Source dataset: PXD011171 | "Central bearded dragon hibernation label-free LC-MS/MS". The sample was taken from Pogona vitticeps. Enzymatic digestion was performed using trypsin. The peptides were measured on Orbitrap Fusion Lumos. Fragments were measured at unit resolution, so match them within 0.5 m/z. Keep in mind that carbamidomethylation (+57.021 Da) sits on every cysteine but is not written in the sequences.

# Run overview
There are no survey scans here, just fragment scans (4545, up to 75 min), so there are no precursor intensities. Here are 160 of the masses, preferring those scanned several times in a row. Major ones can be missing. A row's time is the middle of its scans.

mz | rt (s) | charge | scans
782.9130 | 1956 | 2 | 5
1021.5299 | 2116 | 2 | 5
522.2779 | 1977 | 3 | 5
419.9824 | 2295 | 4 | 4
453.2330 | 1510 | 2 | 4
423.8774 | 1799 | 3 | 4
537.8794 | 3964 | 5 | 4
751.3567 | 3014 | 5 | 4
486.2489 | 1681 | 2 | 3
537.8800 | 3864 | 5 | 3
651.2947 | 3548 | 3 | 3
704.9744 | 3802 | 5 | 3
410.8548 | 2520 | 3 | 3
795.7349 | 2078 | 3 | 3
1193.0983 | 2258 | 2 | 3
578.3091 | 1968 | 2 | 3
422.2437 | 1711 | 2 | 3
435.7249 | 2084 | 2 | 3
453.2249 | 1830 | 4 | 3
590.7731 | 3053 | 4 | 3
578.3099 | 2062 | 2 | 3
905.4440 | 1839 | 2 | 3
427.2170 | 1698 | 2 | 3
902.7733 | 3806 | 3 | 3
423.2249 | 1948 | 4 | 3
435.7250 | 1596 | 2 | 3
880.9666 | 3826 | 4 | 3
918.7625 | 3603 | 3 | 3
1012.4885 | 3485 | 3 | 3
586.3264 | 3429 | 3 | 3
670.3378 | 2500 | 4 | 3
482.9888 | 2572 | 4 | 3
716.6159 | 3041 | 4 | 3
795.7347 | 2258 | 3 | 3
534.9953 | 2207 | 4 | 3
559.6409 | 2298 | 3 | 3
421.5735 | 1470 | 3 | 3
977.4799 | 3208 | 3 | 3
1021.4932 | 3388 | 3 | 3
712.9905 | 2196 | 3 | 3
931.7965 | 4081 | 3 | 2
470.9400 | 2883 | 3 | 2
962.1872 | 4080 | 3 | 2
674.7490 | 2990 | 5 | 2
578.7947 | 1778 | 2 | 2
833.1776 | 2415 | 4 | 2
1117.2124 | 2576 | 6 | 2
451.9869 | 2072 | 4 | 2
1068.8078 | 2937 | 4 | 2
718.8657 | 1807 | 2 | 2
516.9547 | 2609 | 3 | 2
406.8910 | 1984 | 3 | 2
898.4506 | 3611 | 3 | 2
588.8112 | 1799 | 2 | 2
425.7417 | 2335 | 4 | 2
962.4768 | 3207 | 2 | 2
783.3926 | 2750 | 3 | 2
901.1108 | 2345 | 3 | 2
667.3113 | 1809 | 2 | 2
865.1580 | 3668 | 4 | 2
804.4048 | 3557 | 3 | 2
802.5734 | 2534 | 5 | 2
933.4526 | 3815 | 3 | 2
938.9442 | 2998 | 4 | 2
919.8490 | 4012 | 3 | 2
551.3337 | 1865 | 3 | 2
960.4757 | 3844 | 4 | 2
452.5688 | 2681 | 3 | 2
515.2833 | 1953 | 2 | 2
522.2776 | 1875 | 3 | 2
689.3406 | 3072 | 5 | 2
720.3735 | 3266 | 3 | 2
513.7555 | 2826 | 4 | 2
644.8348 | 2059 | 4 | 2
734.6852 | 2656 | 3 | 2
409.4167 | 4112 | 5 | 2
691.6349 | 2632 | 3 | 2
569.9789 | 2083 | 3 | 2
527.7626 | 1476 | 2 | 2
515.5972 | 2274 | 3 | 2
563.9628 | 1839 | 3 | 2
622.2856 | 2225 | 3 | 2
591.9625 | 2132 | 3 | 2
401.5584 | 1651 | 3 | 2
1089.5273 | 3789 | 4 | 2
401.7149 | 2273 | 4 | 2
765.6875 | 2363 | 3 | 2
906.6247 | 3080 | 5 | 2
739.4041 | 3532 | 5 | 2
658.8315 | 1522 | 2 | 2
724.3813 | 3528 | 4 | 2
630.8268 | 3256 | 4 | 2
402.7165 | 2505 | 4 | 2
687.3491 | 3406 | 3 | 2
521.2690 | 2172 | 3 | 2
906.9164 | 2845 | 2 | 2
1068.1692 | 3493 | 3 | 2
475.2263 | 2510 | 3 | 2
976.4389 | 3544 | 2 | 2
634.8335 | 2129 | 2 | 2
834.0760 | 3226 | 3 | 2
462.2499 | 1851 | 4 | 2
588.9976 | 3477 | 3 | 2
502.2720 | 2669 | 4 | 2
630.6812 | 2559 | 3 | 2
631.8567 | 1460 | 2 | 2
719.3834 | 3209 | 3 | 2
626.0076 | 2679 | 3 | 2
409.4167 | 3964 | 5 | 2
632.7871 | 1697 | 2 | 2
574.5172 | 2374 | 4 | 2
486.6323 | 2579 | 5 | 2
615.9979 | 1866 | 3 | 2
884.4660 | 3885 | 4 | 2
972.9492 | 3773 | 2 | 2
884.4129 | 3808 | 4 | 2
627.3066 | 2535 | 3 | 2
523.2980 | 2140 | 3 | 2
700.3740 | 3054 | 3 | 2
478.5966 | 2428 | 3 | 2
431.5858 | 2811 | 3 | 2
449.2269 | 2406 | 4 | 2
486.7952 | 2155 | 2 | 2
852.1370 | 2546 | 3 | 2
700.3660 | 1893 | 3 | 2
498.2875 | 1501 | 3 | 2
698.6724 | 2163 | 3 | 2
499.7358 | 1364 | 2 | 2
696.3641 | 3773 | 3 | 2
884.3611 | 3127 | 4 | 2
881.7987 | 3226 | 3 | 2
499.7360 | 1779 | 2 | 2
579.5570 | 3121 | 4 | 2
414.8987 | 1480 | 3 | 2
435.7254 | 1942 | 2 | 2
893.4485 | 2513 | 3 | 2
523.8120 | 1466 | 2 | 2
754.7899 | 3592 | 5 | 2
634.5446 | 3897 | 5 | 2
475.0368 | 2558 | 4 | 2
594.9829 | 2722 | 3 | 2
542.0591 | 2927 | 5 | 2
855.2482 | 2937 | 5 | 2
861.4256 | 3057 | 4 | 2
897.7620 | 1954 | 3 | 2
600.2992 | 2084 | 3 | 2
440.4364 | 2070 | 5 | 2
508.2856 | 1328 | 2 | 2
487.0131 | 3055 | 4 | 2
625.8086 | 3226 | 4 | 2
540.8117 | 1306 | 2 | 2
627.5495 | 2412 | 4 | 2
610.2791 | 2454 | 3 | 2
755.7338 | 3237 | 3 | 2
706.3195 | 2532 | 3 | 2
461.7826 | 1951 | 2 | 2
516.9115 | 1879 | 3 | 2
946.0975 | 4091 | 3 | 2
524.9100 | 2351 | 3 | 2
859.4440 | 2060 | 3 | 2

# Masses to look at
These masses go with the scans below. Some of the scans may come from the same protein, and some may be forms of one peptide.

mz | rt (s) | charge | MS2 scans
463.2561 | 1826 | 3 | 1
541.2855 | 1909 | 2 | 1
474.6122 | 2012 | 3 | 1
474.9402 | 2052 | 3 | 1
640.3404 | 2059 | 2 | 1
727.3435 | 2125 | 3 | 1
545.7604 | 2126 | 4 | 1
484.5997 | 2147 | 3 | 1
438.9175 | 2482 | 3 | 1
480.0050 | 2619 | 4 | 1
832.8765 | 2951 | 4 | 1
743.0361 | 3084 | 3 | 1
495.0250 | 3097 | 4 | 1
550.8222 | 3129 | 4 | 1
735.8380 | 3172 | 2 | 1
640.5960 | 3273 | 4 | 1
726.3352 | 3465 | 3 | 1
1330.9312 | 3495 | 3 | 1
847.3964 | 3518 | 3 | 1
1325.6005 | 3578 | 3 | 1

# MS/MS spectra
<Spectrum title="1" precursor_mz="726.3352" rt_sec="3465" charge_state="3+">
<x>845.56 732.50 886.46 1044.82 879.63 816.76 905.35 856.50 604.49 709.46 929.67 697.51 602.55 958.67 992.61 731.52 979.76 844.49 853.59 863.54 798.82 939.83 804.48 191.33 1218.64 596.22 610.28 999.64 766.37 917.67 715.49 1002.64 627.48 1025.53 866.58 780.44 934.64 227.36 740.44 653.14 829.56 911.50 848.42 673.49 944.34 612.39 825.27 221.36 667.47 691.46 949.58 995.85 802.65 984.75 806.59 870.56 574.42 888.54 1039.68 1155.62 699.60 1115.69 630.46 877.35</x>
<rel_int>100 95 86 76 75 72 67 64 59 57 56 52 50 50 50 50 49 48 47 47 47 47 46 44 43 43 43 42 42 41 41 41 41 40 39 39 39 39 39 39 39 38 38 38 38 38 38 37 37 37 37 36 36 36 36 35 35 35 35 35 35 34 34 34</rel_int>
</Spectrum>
Hits: {"AFTFDDEDDELFQLKESK": 0.90}
Labelled peaks: y5 (604.49), y6 +Q (732.50), y7 +F (879.63), y8 +L (992.61), y13^2 (798.82), y15^2 +FD (929.67)

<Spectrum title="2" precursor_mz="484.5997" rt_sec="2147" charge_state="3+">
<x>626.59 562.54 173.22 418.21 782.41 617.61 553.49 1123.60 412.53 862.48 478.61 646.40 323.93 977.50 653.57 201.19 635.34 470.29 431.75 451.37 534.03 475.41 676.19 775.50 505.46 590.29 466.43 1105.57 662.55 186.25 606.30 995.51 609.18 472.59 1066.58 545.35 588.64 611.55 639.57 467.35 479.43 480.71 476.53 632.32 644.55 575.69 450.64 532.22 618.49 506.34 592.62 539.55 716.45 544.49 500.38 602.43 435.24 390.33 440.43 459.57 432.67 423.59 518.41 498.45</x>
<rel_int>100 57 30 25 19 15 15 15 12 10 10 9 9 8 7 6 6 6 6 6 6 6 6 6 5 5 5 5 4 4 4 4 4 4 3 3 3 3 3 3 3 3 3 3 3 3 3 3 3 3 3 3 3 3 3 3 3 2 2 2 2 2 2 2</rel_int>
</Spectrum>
Hits: {"TVKGGFSETRIEK": 0.99}
Labelled peaks: y4 (545.35), y5 +T (646.40), y5^2 (323.93), y6 +E (775.50), y7 +S (862.48), y7^2 (431.75), y8^2 +F (505.46), y9 +G (1066.58), y10 +G (1123.60), y10^2 (562.54), y11^2 +K (626.59), y11^3 (418.21), b2 +TV (201.19), b6 (590.29), b12^2 (653.57), y10-H2O (1105.57), y10-H2O^2 (553.49), y11-H2O^2 (617.61), a2 (173.22), prec-H2O^3 (478.61)

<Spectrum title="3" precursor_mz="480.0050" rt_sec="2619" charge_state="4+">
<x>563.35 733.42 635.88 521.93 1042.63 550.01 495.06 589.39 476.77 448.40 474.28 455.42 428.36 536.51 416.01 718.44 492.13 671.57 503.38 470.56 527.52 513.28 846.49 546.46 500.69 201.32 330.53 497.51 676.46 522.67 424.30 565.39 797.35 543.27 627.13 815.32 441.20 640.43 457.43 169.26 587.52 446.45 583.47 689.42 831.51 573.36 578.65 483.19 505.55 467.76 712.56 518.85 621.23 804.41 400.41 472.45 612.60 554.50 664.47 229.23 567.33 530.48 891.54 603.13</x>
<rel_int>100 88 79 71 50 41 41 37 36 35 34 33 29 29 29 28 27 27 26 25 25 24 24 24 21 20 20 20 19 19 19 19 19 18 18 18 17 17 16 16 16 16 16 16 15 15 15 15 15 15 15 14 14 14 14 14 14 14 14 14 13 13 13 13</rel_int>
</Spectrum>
Hits: {"ARQVKESNSALGIDCLR": 0.99}
Labelled peaks: y3 +CLR (448.40), y4 +D (563.35), y5 +I (676.46), y6 +G (733.42), y7 +L (846.49), b4 (455.42), b5 +K (583.47), b6 +E (712.56), b7^2 +S (400.41), b8^2 +N (457.43), b10^2 +SA (536.51), b5-H2O (565.39), b10-H2O^2 (527.52)

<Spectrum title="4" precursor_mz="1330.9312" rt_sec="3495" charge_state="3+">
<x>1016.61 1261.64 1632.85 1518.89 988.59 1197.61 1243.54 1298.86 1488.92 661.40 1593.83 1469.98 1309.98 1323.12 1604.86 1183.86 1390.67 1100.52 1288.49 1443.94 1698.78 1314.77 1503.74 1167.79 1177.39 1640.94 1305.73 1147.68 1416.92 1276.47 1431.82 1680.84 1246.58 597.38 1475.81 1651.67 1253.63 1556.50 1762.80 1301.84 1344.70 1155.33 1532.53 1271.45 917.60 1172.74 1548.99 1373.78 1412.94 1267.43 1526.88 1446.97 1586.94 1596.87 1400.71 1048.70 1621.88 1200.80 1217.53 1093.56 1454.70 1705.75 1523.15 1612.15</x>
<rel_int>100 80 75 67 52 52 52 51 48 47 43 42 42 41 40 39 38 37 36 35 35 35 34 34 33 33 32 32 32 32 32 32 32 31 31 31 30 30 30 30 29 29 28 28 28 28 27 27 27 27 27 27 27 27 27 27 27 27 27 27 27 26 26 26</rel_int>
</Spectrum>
Hits: {"SLPNRYWVPEGGFEPQEELGGEEEPAGEMDPEM[Oxidation]LR": 0.80, "SLPNRYWVPEGGFEPQEELGGEEEPAGEM[Oxidation]DPEMLR": 0.10}
Same sequence; the site is what is uncertain.
Labelled peaks (best match): y5 (661.40), y9 (1093.56), y11 +PA (1261.64), y12 +E (1390.67), y15 +GEE (1705.75), y16 +G (1762.80), b7 (917.60), b8 +V (1016.61), b13 (1503.74), b14 +E (1632.85), y29-H2O^2 (1621.88)

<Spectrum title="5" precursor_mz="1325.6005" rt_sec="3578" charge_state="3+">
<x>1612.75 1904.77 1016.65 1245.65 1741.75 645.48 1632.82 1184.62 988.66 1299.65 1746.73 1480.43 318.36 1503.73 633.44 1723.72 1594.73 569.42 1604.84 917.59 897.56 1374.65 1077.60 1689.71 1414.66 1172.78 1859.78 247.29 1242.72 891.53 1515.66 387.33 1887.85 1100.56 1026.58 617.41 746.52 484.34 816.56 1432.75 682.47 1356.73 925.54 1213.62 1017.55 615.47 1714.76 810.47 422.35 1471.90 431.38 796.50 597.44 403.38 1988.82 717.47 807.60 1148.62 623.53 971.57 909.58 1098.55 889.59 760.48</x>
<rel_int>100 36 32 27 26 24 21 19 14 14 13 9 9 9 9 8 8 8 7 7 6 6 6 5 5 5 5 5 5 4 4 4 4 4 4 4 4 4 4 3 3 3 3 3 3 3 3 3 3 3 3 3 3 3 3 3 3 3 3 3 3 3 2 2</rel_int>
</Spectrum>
Hits: {"SLPNRYWVPEGGFEPQEELGGEEEPAGEMDPEMLR": 0.99}
Labelled peaks: y5 (645.48), y6 +D (760.48), y7 +M (891.53), y9 +GE (1077.60), y10 +A (1148.62), y11 +P (1245.65), y11^2 (623.53), y12 +E (1374.65), y13 +E (1503.73), y15 +GE (1689.71), y16 +G (1746.73), y17 +L (1859.78), y18 +E (1988.82), y27^2 (1480.43), y33^2 (1887.85), b7 (917.59), b8 +V (1016.65), b10 +PE (1242.72), b11 +G (1299.65), a7 (889.59), a8 (988.66), a14 (1604.84), y14 or b14 (1632.82), b8 iso1 (1017.55)

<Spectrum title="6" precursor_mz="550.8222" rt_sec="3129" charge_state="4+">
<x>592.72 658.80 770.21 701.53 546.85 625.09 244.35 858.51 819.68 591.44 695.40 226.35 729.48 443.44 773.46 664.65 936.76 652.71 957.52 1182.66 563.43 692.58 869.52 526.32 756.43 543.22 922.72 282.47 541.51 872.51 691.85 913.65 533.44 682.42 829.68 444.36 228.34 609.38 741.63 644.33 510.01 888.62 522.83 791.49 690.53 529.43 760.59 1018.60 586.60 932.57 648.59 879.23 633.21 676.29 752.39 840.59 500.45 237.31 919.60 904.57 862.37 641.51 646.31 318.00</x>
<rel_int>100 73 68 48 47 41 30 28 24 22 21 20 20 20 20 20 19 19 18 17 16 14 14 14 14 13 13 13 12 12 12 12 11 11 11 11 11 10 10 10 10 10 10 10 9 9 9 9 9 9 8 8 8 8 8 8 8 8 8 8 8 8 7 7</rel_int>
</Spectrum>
Hits: {"VKTPHVGVSLPKVEADVSLPK": 0.99}
Labelled peaks: y2 +PK (244.35), y7 (729.48), y8 +E (858.51), y9 +V (957.52), y11 +PK (1182.66), y12^2 +L (648.59), y13^2 +S (691.85), y14^2 +V (741.63), y15^2 +G (770.21), y16^2 +V (819.68), y17^3 +H (592.72), y18^2 +P (936.76), y18^3 (625.09), y19^3 +T (658.80), b2 +VK (228.34), b5 +TPH (563.43), b5^2 (282.47), b10 (1018.60), b10^2 (510.01), b16^2 (829.68), b18^2 +VS (922.72), y5-NH3 (526.32), y6-NH3 (641.51), y8-H2O (840.59), b18-H2O^2 (913.65), y5 or y10^2 (543.22), b17^3 or y17-H2O^3 (586.60), y20^3 or b7-H2O (701.53), b17^2 or y17-H2O^2 (879.23)

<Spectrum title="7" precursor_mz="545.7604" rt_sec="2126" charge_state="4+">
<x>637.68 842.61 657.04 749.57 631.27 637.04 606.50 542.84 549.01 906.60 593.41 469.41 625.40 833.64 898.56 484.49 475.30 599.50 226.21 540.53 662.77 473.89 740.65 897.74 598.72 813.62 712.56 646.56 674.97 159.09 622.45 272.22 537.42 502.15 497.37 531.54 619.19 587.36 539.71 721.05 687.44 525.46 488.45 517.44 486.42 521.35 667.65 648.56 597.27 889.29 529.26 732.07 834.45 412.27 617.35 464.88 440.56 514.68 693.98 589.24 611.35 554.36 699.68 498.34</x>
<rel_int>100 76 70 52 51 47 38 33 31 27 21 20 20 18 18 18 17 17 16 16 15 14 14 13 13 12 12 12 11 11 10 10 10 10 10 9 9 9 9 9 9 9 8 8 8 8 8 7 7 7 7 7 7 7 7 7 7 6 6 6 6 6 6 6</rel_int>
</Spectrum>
Hits: {"SALPQGEGQTDESEYKERR": 0.99}
Labelled peaks: y7^2 (484.49), y8^2 +E (549.01), y9^2 +D (606.50), y10^2 +T (657.04), y11^2 +Q (721.05), y12^2 +G (749.57), y14^2 +GE (842.61), y15^2 +Q (906.60), y16^3 +P (637.04), y17^3 +L (674.97), b2 +SA (159.09), b3 +L (272.22), b5 +PQ (497.37), b6 +G (554.36), b11^2 (542.84), y9-H2O^2 (597.27)

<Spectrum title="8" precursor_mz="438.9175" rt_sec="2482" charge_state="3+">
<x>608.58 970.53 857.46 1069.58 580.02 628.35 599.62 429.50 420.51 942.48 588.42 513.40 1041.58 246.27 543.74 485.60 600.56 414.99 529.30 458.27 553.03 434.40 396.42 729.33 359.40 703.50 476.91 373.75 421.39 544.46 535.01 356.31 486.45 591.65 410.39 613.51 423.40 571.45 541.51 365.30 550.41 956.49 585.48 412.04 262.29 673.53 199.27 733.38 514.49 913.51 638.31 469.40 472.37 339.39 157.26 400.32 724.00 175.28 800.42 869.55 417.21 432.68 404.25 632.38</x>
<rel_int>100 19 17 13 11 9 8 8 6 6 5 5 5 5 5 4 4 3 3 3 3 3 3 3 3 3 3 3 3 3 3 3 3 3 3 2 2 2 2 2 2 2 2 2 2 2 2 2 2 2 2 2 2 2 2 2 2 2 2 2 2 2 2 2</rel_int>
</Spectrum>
Hits: {"VGGRLEDTQLVK": 0.99}
Labelled peaks: y2 +VK (246.27), y3 +L (359.40), y5 +TQ (588.42), y6 +D (703.50), y10^2 (580.02), y11^2 +G (608.58), b2 +VG (157.26), b8^2 (414.99), b9 +Q (956.49), b10 +L (1069.58), y4-H2O (469.40), y11-H2O^2 (599.62)

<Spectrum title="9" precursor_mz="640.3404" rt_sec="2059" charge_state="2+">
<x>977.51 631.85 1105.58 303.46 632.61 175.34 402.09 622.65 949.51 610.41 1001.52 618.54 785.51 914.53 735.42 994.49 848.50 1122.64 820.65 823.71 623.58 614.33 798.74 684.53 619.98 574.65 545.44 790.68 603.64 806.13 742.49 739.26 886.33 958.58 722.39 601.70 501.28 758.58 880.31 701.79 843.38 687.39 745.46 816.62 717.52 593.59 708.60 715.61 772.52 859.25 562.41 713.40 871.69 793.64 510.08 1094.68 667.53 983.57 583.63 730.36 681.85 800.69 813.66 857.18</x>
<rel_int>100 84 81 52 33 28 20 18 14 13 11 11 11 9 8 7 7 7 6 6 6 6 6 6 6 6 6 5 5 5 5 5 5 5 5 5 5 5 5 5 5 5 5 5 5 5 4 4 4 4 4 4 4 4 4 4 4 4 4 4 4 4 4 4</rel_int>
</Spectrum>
Hits: {"GGFSETRIEKR": 0.99}
Labelled peaks: y1 +R (175.34), y2 +K (303.46), y4 +IE (545.44), y6^2 +TR (402.09), b7 (735.42), b8 +I (848.50), b9 +E (977.51), b10 +K (1105.58), y5-NH3 (684.53), y6-NH3 (785.51), y7-NH3 (914.53), y8-NH3 (1001.52), a9 (949.51)

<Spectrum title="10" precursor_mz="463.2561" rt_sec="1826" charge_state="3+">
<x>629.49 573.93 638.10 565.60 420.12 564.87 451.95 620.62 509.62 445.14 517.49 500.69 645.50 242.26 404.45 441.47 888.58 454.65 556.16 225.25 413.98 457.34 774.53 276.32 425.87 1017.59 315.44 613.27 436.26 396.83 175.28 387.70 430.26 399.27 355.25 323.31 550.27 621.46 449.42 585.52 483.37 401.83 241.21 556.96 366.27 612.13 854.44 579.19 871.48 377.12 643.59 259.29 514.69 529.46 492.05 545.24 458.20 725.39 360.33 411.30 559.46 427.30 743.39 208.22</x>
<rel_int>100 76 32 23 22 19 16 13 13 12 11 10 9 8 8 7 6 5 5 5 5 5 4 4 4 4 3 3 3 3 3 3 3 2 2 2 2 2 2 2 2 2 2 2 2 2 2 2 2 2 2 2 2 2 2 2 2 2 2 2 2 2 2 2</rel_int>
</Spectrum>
Hits: {"LQEENEKLKTR": 0.99}
Labelled peaks: y1 +R (175.28), y2 +T (276.32), y3 +K (404.45), y4 +L (517.49), y5 +K (645.50), y5^2 (323.31), y6 +E (774.53), y7 +N (888.58), y7^2 (445.14), y8 +E (1017.59), y8^2 (509.62), y9^2 +E (573.93), y10^2 +Q (638.10), b2 +LQ (242.26), b6 (743.39), y9-H2O^2 (564.87), b2-NH3 (225.25), b4-NH3 (483.37)

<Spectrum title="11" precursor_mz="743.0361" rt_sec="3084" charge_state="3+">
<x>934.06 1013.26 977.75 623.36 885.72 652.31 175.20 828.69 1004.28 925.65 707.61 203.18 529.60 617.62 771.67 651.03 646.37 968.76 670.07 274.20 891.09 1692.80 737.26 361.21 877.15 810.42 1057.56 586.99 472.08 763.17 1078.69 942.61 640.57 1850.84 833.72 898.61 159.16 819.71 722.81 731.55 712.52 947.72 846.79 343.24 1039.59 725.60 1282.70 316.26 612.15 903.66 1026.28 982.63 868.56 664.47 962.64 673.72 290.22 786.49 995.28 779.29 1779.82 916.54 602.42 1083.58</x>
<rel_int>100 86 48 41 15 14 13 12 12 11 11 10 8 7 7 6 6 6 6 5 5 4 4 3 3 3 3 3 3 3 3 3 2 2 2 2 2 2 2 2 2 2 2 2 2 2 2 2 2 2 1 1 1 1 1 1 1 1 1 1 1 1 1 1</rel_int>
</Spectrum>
Hits: {"AMASPNNQLQDDRLAQALDR": 0.99}
Labelled peaks: y1 +R (175.20), y8 (942.61), y9 +D (1057.56), y9^2 (529.60), y10^2 +D (586.99), y11^2 +Q (651.03), y12^2 +L (707.61), y13^2 +Q (771.67), y14^2 +N (828.69), y15^2 +N (885.72), y16^2 +P (934.06), y16^3 (623.36), y17^2 +S (977.75), y17^3 (652.31), y18^2 +A (1013.26), y19^2 +M (1078.69), b2 +AM (203.18), b3 +A (274.20), b4 +S (361.21), y14-H2O^2 (819.71), y17-H2O^2 (968.76), y18-H2O^2 (1004.28), y8-NH3 or y16-NH3^2 (925.65), prec-H2O^3 (737.26)

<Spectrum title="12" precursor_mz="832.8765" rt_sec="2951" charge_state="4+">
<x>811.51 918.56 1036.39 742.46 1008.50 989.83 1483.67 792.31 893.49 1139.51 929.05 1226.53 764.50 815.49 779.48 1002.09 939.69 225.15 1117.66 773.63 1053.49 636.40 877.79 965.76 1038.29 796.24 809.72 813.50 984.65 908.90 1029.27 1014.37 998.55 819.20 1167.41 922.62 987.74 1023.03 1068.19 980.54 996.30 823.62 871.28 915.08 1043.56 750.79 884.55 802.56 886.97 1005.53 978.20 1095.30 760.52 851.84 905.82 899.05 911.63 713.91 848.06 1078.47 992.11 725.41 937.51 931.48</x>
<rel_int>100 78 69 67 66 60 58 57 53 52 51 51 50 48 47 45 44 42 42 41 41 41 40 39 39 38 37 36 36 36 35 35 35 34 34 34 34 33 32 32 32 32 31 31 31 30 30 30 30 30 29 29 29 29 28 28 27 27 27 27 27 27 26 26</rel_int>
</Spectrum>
Hits: {"SHHAIYTWVKDDKTYPCSMDEQSCTLR": 0.99}
Labelled peaks: y5 (636.40), y6 +Q (764.50), y7 +E (893.49), y8 +D (1008.50), y9 +M (1139.51), y10 +S (1226.53), y12 +PC (1483.67), y12^2 (742.46), y16^2 (996.30), y17^2 +D (1053.49), y18^2 +K (1117.66), y19^2 +V (1167.41), b2 +SH (225.15), b18^2 (1095.30)

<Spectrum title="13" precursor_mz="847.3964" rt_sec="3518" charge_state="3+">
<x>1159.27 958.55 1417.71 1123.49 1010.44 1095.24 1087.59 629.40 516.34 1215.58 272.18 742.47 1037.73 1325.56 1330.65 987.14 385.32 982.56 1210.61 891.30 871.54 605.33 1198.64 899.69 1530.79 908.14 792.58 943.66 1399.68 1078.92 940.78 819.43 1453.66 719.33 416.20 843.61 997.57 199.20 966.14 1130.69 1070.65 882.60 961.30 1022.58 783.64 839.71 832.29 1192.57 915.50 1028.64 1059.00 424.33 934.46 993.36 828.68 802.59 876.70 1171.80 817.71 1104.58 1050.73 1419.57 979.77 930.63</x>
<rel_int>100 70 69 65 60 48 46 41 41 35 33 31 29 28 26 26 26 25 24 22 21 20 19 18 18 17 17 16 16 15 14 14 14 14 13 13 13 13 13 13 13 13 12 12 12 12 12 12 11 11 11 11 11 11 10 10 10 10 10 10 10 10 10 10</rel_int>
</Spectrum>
Hits: {"SRDMDNQYLSDQESELLMLPR": 0.99}
Labelled peaks: y2 +PR (272.18), y3 +L (385.32), y4 +M (516.34), y5 +L (629.40), y6 +L (742.47), y7 +E (871.54), y8 +S (958.55), y9 +E (1087.59), y10 +Q (1215.58), y11 +D (1330.65), y12 +S (1417.71), y13 +L (1530.79), b5 (605.33), b6 +N (719.33), b7^2 +Q (424.33), b8 +Y (1010.44), b9 +L (1123.49), b10 +S (1210.61), b11 +D (1325.56), b12 +Q (1453.66), b18^2 (1078.92), y10-NH3 (1198.64), y12-H2O (1399.68), b8-NH3 (993.36)

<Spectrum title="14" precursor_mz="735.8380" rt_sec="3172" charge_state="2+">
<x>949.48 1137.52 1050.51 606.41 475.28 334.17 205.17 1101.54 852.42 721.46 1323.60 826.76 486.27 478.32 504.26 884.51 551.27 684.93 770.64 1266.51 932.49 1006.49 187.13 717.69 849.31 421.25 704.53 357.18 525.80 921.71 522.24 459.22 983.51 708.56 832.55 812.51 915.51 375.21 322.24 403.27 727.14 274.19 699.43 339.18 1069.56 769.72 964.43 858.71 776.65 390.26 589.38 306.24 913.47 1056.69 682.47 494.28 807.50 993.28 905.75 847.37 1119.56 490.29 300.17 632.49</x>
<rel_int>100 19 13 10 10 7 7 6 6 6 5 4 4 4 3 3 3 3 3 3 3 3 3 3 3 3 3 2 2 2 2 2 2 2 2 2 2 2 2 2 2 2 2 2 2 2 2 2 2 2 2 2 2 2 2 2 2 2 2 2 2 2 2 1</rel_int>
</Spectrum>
Hits: {"FGESTPMDQGVFR": 0.99}
Labelled peaks: y2 +FR (322.24), y4 +GV (478.32), y5 +Q (606.41), y6 +D (721.46), y7 +M (852.42), y8 +P (949.48), y8^2 (475.28), y9 +T (1050.51), y9^2 (525.80), y10 +S (1137.52), y11 +E (1266.51), y12 +G (1323.60), b2 +FG (205.17), b3 +E (334.17), b5 +ST (522.24), y8-NH3 (932.49), b2-H2O (187.13), b5-H2O (504.26)

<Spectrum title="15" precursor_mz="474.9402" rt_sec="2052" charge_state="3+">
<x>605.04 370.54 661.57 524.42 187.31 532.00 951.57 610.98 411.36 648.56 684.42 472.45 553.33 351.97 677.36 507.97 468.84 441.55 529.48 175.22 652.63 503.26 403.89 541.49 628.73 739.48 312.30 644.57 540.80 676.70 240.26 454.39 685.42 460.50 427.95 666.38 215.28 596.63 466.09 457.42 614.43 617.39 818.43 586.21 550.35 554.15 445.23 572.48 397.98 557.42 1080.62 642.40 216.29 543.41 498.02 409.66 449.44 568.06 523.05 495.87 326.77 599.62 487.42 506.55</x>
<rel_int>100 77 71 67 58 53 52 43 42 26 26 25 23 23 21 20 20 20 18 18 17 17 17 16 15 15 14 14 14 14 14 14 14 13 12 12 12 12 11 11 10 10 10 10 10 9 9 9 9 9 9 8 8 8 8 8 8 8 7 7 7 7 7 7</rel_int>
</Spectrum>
Hits: {"TLKEPN[Deamidated]SKLVHR": 0.99}
Labelled peaks: y1 +R (175.22), y2 +H (312.30), y3 +V (411.36), y4 +L (524.42), y5^2 +K (326.77), y6 +S (739.48), y6^2 (370.54), y7^2 +N[Deamidated] (427.95), y8 +P (951.57), y9 +E (1080.62), y9^2 (540.80), y10^2 +K (605.04), y11^2 +L (661.57), b2 +TL (215.28), b4 +KE (472.45), b6 +PN[Deamidated] (684.42), y4-H2O (506.55), y9-H2O^2 (532.00), b4-H2O (454.39), b9-H2O^2 (498.02), a2 (187.31), b8-H2O^2 or y11^3 (441.55), y5 or y11-H2O^2 (652.63), b6 iso1 (685.42)

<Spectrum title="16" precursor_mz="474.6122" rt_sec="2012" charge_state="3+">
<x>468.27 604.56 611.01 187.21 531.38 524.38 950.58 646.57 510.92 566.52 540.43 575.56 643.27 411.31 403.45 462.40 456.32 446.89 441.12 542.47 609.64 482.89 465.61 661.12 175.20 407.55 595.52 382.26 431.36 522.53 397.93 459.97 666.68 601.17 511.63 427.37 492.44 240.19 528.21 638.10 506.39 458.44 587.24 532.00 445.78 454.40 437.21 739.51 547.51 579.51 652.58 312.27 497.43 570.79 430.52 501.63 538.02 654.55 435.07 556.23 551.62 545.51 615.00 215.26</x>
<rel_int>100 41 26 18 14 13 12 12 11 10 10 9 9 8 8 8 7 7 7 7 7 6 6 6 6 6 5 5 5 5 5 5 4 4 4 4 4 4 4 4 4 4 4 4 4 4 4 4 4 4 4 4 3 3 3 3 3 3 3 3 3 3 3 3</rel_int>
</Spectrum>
Compared with scan 15, the neutral mass is about 0.98 Da lighter. The peaks in common include scan 15's y1, y2, y3, y4, y6, y9^2, y10^2 and y11^2.
Hits: {"TLKEPNSKLVHR": 0.99}
Labelled peaks: y1 +R (175.20), y2 +H (312.27), y3 +V (411.31), y4 +L (524.38), y6 +SK (739.51), y7^2 +N (427.37), y8 +P (950.58), y9^2 +E (540.43), y10^2 +K (604.56), y10^3 (403.45), y11^2 +L (661.12), b2 +TL (215.26), y9-H2O^2 (531.38), a2 (187.21), prec-H2O^3 (468.27)

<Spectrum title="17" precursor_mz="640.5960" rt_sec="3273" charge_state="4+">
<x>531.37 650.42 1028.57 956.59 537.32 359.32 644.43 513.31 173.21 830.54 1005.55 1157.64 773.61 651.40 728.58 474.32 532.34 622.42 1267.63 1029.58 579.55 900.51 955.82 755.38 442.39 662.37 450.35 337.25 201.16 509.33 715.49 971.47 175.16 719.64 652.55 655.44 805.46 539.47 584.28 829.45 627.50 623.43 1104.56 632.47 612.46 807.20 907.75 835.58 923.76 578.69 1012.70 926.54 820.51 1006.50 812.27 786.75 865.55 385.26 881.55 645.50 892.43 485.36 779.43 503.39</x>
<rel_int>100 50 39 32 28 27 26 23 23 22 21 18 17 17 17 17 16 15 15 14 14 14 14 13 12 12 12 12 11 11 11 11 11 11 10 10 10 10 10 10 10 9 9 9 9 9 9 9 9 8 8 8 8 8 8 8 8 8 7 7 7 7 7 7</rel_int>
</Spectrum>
Hits: {"SLAQHIPGSGGVEAVKGAAGGAIGDLAR": 0.99}
Labelled peaks: y1 +R (175.16), y3 +LA (359.32), y4 +D (474.32), y5 +G (531.37), y6 +I (644.43), y7 +A (715.49), y9 +GG (829.45), y10 +A (900.51), y11 +A (971.47), y12 +G (1028.57), y16^2 (728.58), y22^2 (955.82), b2 +SL (201.16), b5 +AQH (537.32), b6 +I (650.42), b11 (1005.55), b11^2 (503.39), b12 +V (1104.56), b18^2 (830.54), b26^2 (1157.64), b6-H2O (632.47), a2 (173.21), a5 (509.33), a6 (622.42), y5 iso1 (532.34), y6 iso1 (645.50), b6 iso1 (651.40), b11 iso1 (1006.50), y12 iso1 (1029.58)

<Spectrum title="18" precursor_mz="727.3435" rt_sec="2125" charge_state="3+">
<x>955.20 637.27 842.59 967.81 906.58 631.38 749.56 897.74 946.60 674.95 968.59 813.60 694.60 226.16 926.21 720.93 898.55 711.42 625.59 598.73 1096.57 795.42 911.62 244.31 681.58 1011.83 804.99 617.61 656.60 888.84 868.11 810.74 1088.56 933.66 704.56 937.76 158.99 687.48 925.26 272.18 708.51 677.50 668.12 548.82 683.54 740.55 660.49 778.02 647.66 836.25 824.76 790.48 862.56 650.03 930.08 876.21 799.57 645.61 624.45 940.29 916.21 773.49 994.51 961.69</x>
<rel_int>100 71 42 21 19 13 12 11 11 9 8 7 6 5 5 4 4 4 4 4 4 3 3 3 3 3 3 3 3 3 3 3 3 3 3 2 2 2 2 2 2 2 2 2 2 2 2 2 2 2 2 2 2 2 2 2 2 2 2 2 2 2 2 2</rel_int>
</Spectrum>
The same neutral mass as scan 7, at another charge and at about the same time. Shared peaks include that scan's b3, y8^2, y11^2, y12^2, y14^2, y15^2, y16^3 and y17^3.
Hits: {"SALPQGEGQTDESEYKERR": 0.99}
Labelled peaks: y7 (967.81), y8 +E (1096.57), y8^2 (548.82), y11^2 +QTD (720.93), y12^2 +G (749.56), y14^2 +GE (842.59), y15^2 +Q (906.58), y16^2 +P (955.20), y16^3 (637.27), y17^2 +L (1011.83), y17^3 (674.95), b2 +SA (158.99), b3 +L (272.18), a3 (244.31), y16-H2O^3 or y16-NH3^3 (631.38), y15-H2O^2 or y15-NH3^2 (897.74)

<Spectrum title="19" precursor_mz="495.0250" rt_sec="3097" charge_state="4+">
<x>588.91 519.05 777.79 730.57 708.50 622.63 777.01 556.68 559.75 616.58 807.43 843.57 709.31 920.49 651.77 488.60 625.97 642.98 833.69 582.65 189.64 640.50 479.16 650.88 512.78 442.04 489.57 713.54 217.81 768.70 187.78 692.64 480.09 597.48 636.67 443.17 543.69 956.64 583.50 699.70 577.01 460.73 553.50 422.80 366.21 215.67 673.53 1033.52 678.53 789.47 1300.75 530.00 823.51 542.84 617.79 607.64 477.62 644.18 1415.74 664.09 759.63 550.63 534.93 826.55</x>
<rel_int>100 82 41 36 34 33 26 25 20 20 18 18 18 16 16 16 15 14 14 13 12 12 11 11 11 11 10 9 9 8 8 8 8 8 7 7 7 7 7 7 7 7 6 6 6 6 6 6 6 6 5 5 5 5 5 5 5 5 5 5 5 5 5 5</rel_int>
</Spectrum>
Hits: {"LTPLHDGASELLNKEIAR": 0.99}
Labelled peaks: y4 (488.60), y5 +K (616.58), y6 +N (730.57), y7 +L (843.57), y8 +L (956.64), y8^2 (479.16), y9^2 +E (543.69), y11^2 +AS (622.63), y12 +G (1300.75), y12^2 (650.88), y13 +D (1415.74), y13^2 (708.50), y14^2 +H (777.01), y15^2 +L (833.69), y6-NH3 (713.54), y7-NH3 (826.55), y13-H2O^2 (699.70)

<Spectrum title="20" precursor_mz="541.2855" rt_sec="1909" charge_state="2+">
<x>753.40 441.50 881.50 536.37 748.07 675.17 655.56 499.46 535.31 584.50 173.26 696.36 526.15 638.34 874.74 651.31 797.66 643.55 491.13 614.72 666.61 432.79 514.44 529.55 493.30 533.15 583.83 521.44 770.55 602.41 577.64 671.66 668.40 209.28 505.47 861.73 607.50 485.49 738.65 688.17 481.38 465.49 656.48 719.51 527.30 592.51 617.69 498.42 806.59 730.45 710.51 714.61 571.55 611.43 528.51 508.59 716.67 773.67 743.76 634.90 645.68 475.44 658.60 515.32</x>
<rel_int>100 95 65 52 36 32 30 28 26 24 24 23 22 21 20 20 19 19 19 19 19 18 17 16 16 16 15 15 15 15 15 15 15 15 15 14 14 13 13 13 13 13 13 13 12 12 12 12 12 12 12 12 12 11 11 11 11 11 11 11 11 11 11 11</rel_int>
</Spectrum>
Against scan 2, the neutral mass is about 370.22 Da lighter. Shifted by that mass, divided by the ion's charge: that scan's y9 to 696.36 (y6 here), y10 to 753.40 (y7 here), y11^2 to 441.50 (y8^2 here).
Hits: {"TVKGGFSETR": 0.98}
Labelled peaks: y6 (696.36), y7 +G (753.40), y8 +K (881.50), y8^2 (441.50), b8 (806.59), a2 (173.26)

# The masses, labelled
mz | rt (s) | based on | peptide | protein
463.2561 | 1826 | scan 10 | LQEENEKLKTR | LZTFL1
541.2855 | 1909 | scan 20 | TVKGGFSETR | EPB41L1
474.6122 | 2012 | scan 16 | TLKEPNSKLVHR | EPB41L1
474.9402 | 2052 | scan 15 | TLKEPN[Deamidated]SKLVHR | EPB41L1
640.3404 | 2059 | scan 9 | GGFSETRIEKR | EPB41L1
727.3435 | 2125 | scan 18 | SALPQGEGQTDESEYKERR | RIMS1
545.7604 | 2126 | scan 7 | SALPQGEGQTDESEYKERR | RIMS1
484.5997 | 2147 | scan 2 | TVKGGFSETRIEK | EPB41L1
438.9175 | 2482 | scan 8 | VGGRLEDTQLVK | CCT5
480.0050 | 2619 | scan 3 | ARQVKESNSALGIDCLR | CCT5
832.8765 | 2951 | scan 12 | SHHAIYTWVKDDKTYPCSMDEQSCTLR | Semaphorin-7A-like isoform X1 (A0A6J0U1X4)
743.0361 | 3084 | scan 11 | AMASPNNQLQDDRLAQALDR | PCSK1N
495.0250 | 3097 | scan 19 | LTPLHDGASELLNKEIAR | LZTFL1
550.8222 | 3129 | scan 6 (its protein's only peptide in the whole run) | VKTPHVGVSLPKVEADVSLPK | AHNAK2 (rests on one peptide)
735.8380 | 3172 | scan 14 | FGESTPMDQGVFR | Semaphorin-7A-like isoform X1 (A0A6J0U1X4)
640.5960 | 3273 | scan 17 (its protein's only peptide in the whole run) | SLAQHIPGSGGVEAVKGAAGGAIGDLAR | STXBP5L (rests on one peptide)
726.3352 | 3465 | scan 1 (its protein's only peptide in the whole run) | AFTFDDEDDELFQLKESK | VIPAS39 (rests on one peptide)
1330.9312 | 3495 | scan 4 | SLPNRYWVPEGGFEPQEELGGEEEPAGEMDPEM[Oxidation]LR (site uncertain) | PCSK1N
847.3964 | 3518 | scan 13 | SRDMDNQYLSDQESELLMLPR | RIMS1
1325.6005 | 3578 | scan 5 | SLPNRYWVPEGGFEPQEELGGEEEPAGEMDPEMLR | PCSK1N

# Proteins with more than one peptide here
- Scans 2, 9, 15, 16 and 20: 4 peptides of Band 4.1-like protein 1 isoform X2 (EPB41L1, A0ABM5G5Z9). These scans cover residues 510-521 and 1826-1839 of its 1893 residues.
- Scans 3 and 8: 2 peptides of T-complex protein 1 subunit epsilon (CCT5, A0A6J0V848). These scans cover residues 215-226 and 479-495 of its 541 residues.
- Scans 4, 5 and 11: 2 peptides of ProSAAS (PCSK1N, A0A6J0VAV9). These scans cover residues 156-175 and 244-278 of its 363 residues.
- Scans 7, 13 and 18: 2 peptides of Regulating synaptic membrane exocytosis protein 1 isoform X1 (RIMS1, A0ABM5GDQ8). These scans cover residues 295-313 and 1037-1057 of its 1810 residues.
- Scans 10 and 19: 2 peptides of Leucine zipper transcription factor-like protein 1 (LZTFL1, A0A6J0UHM9). These scans cover residues 138-166 of its 297 residues.
- Scans 12 and 14: 2 peptides of Semaphorin-7A-like isoform X1 (LOC110081495, A0A6J0U1X4). These scans cover residues 550-589 of its 635 residues.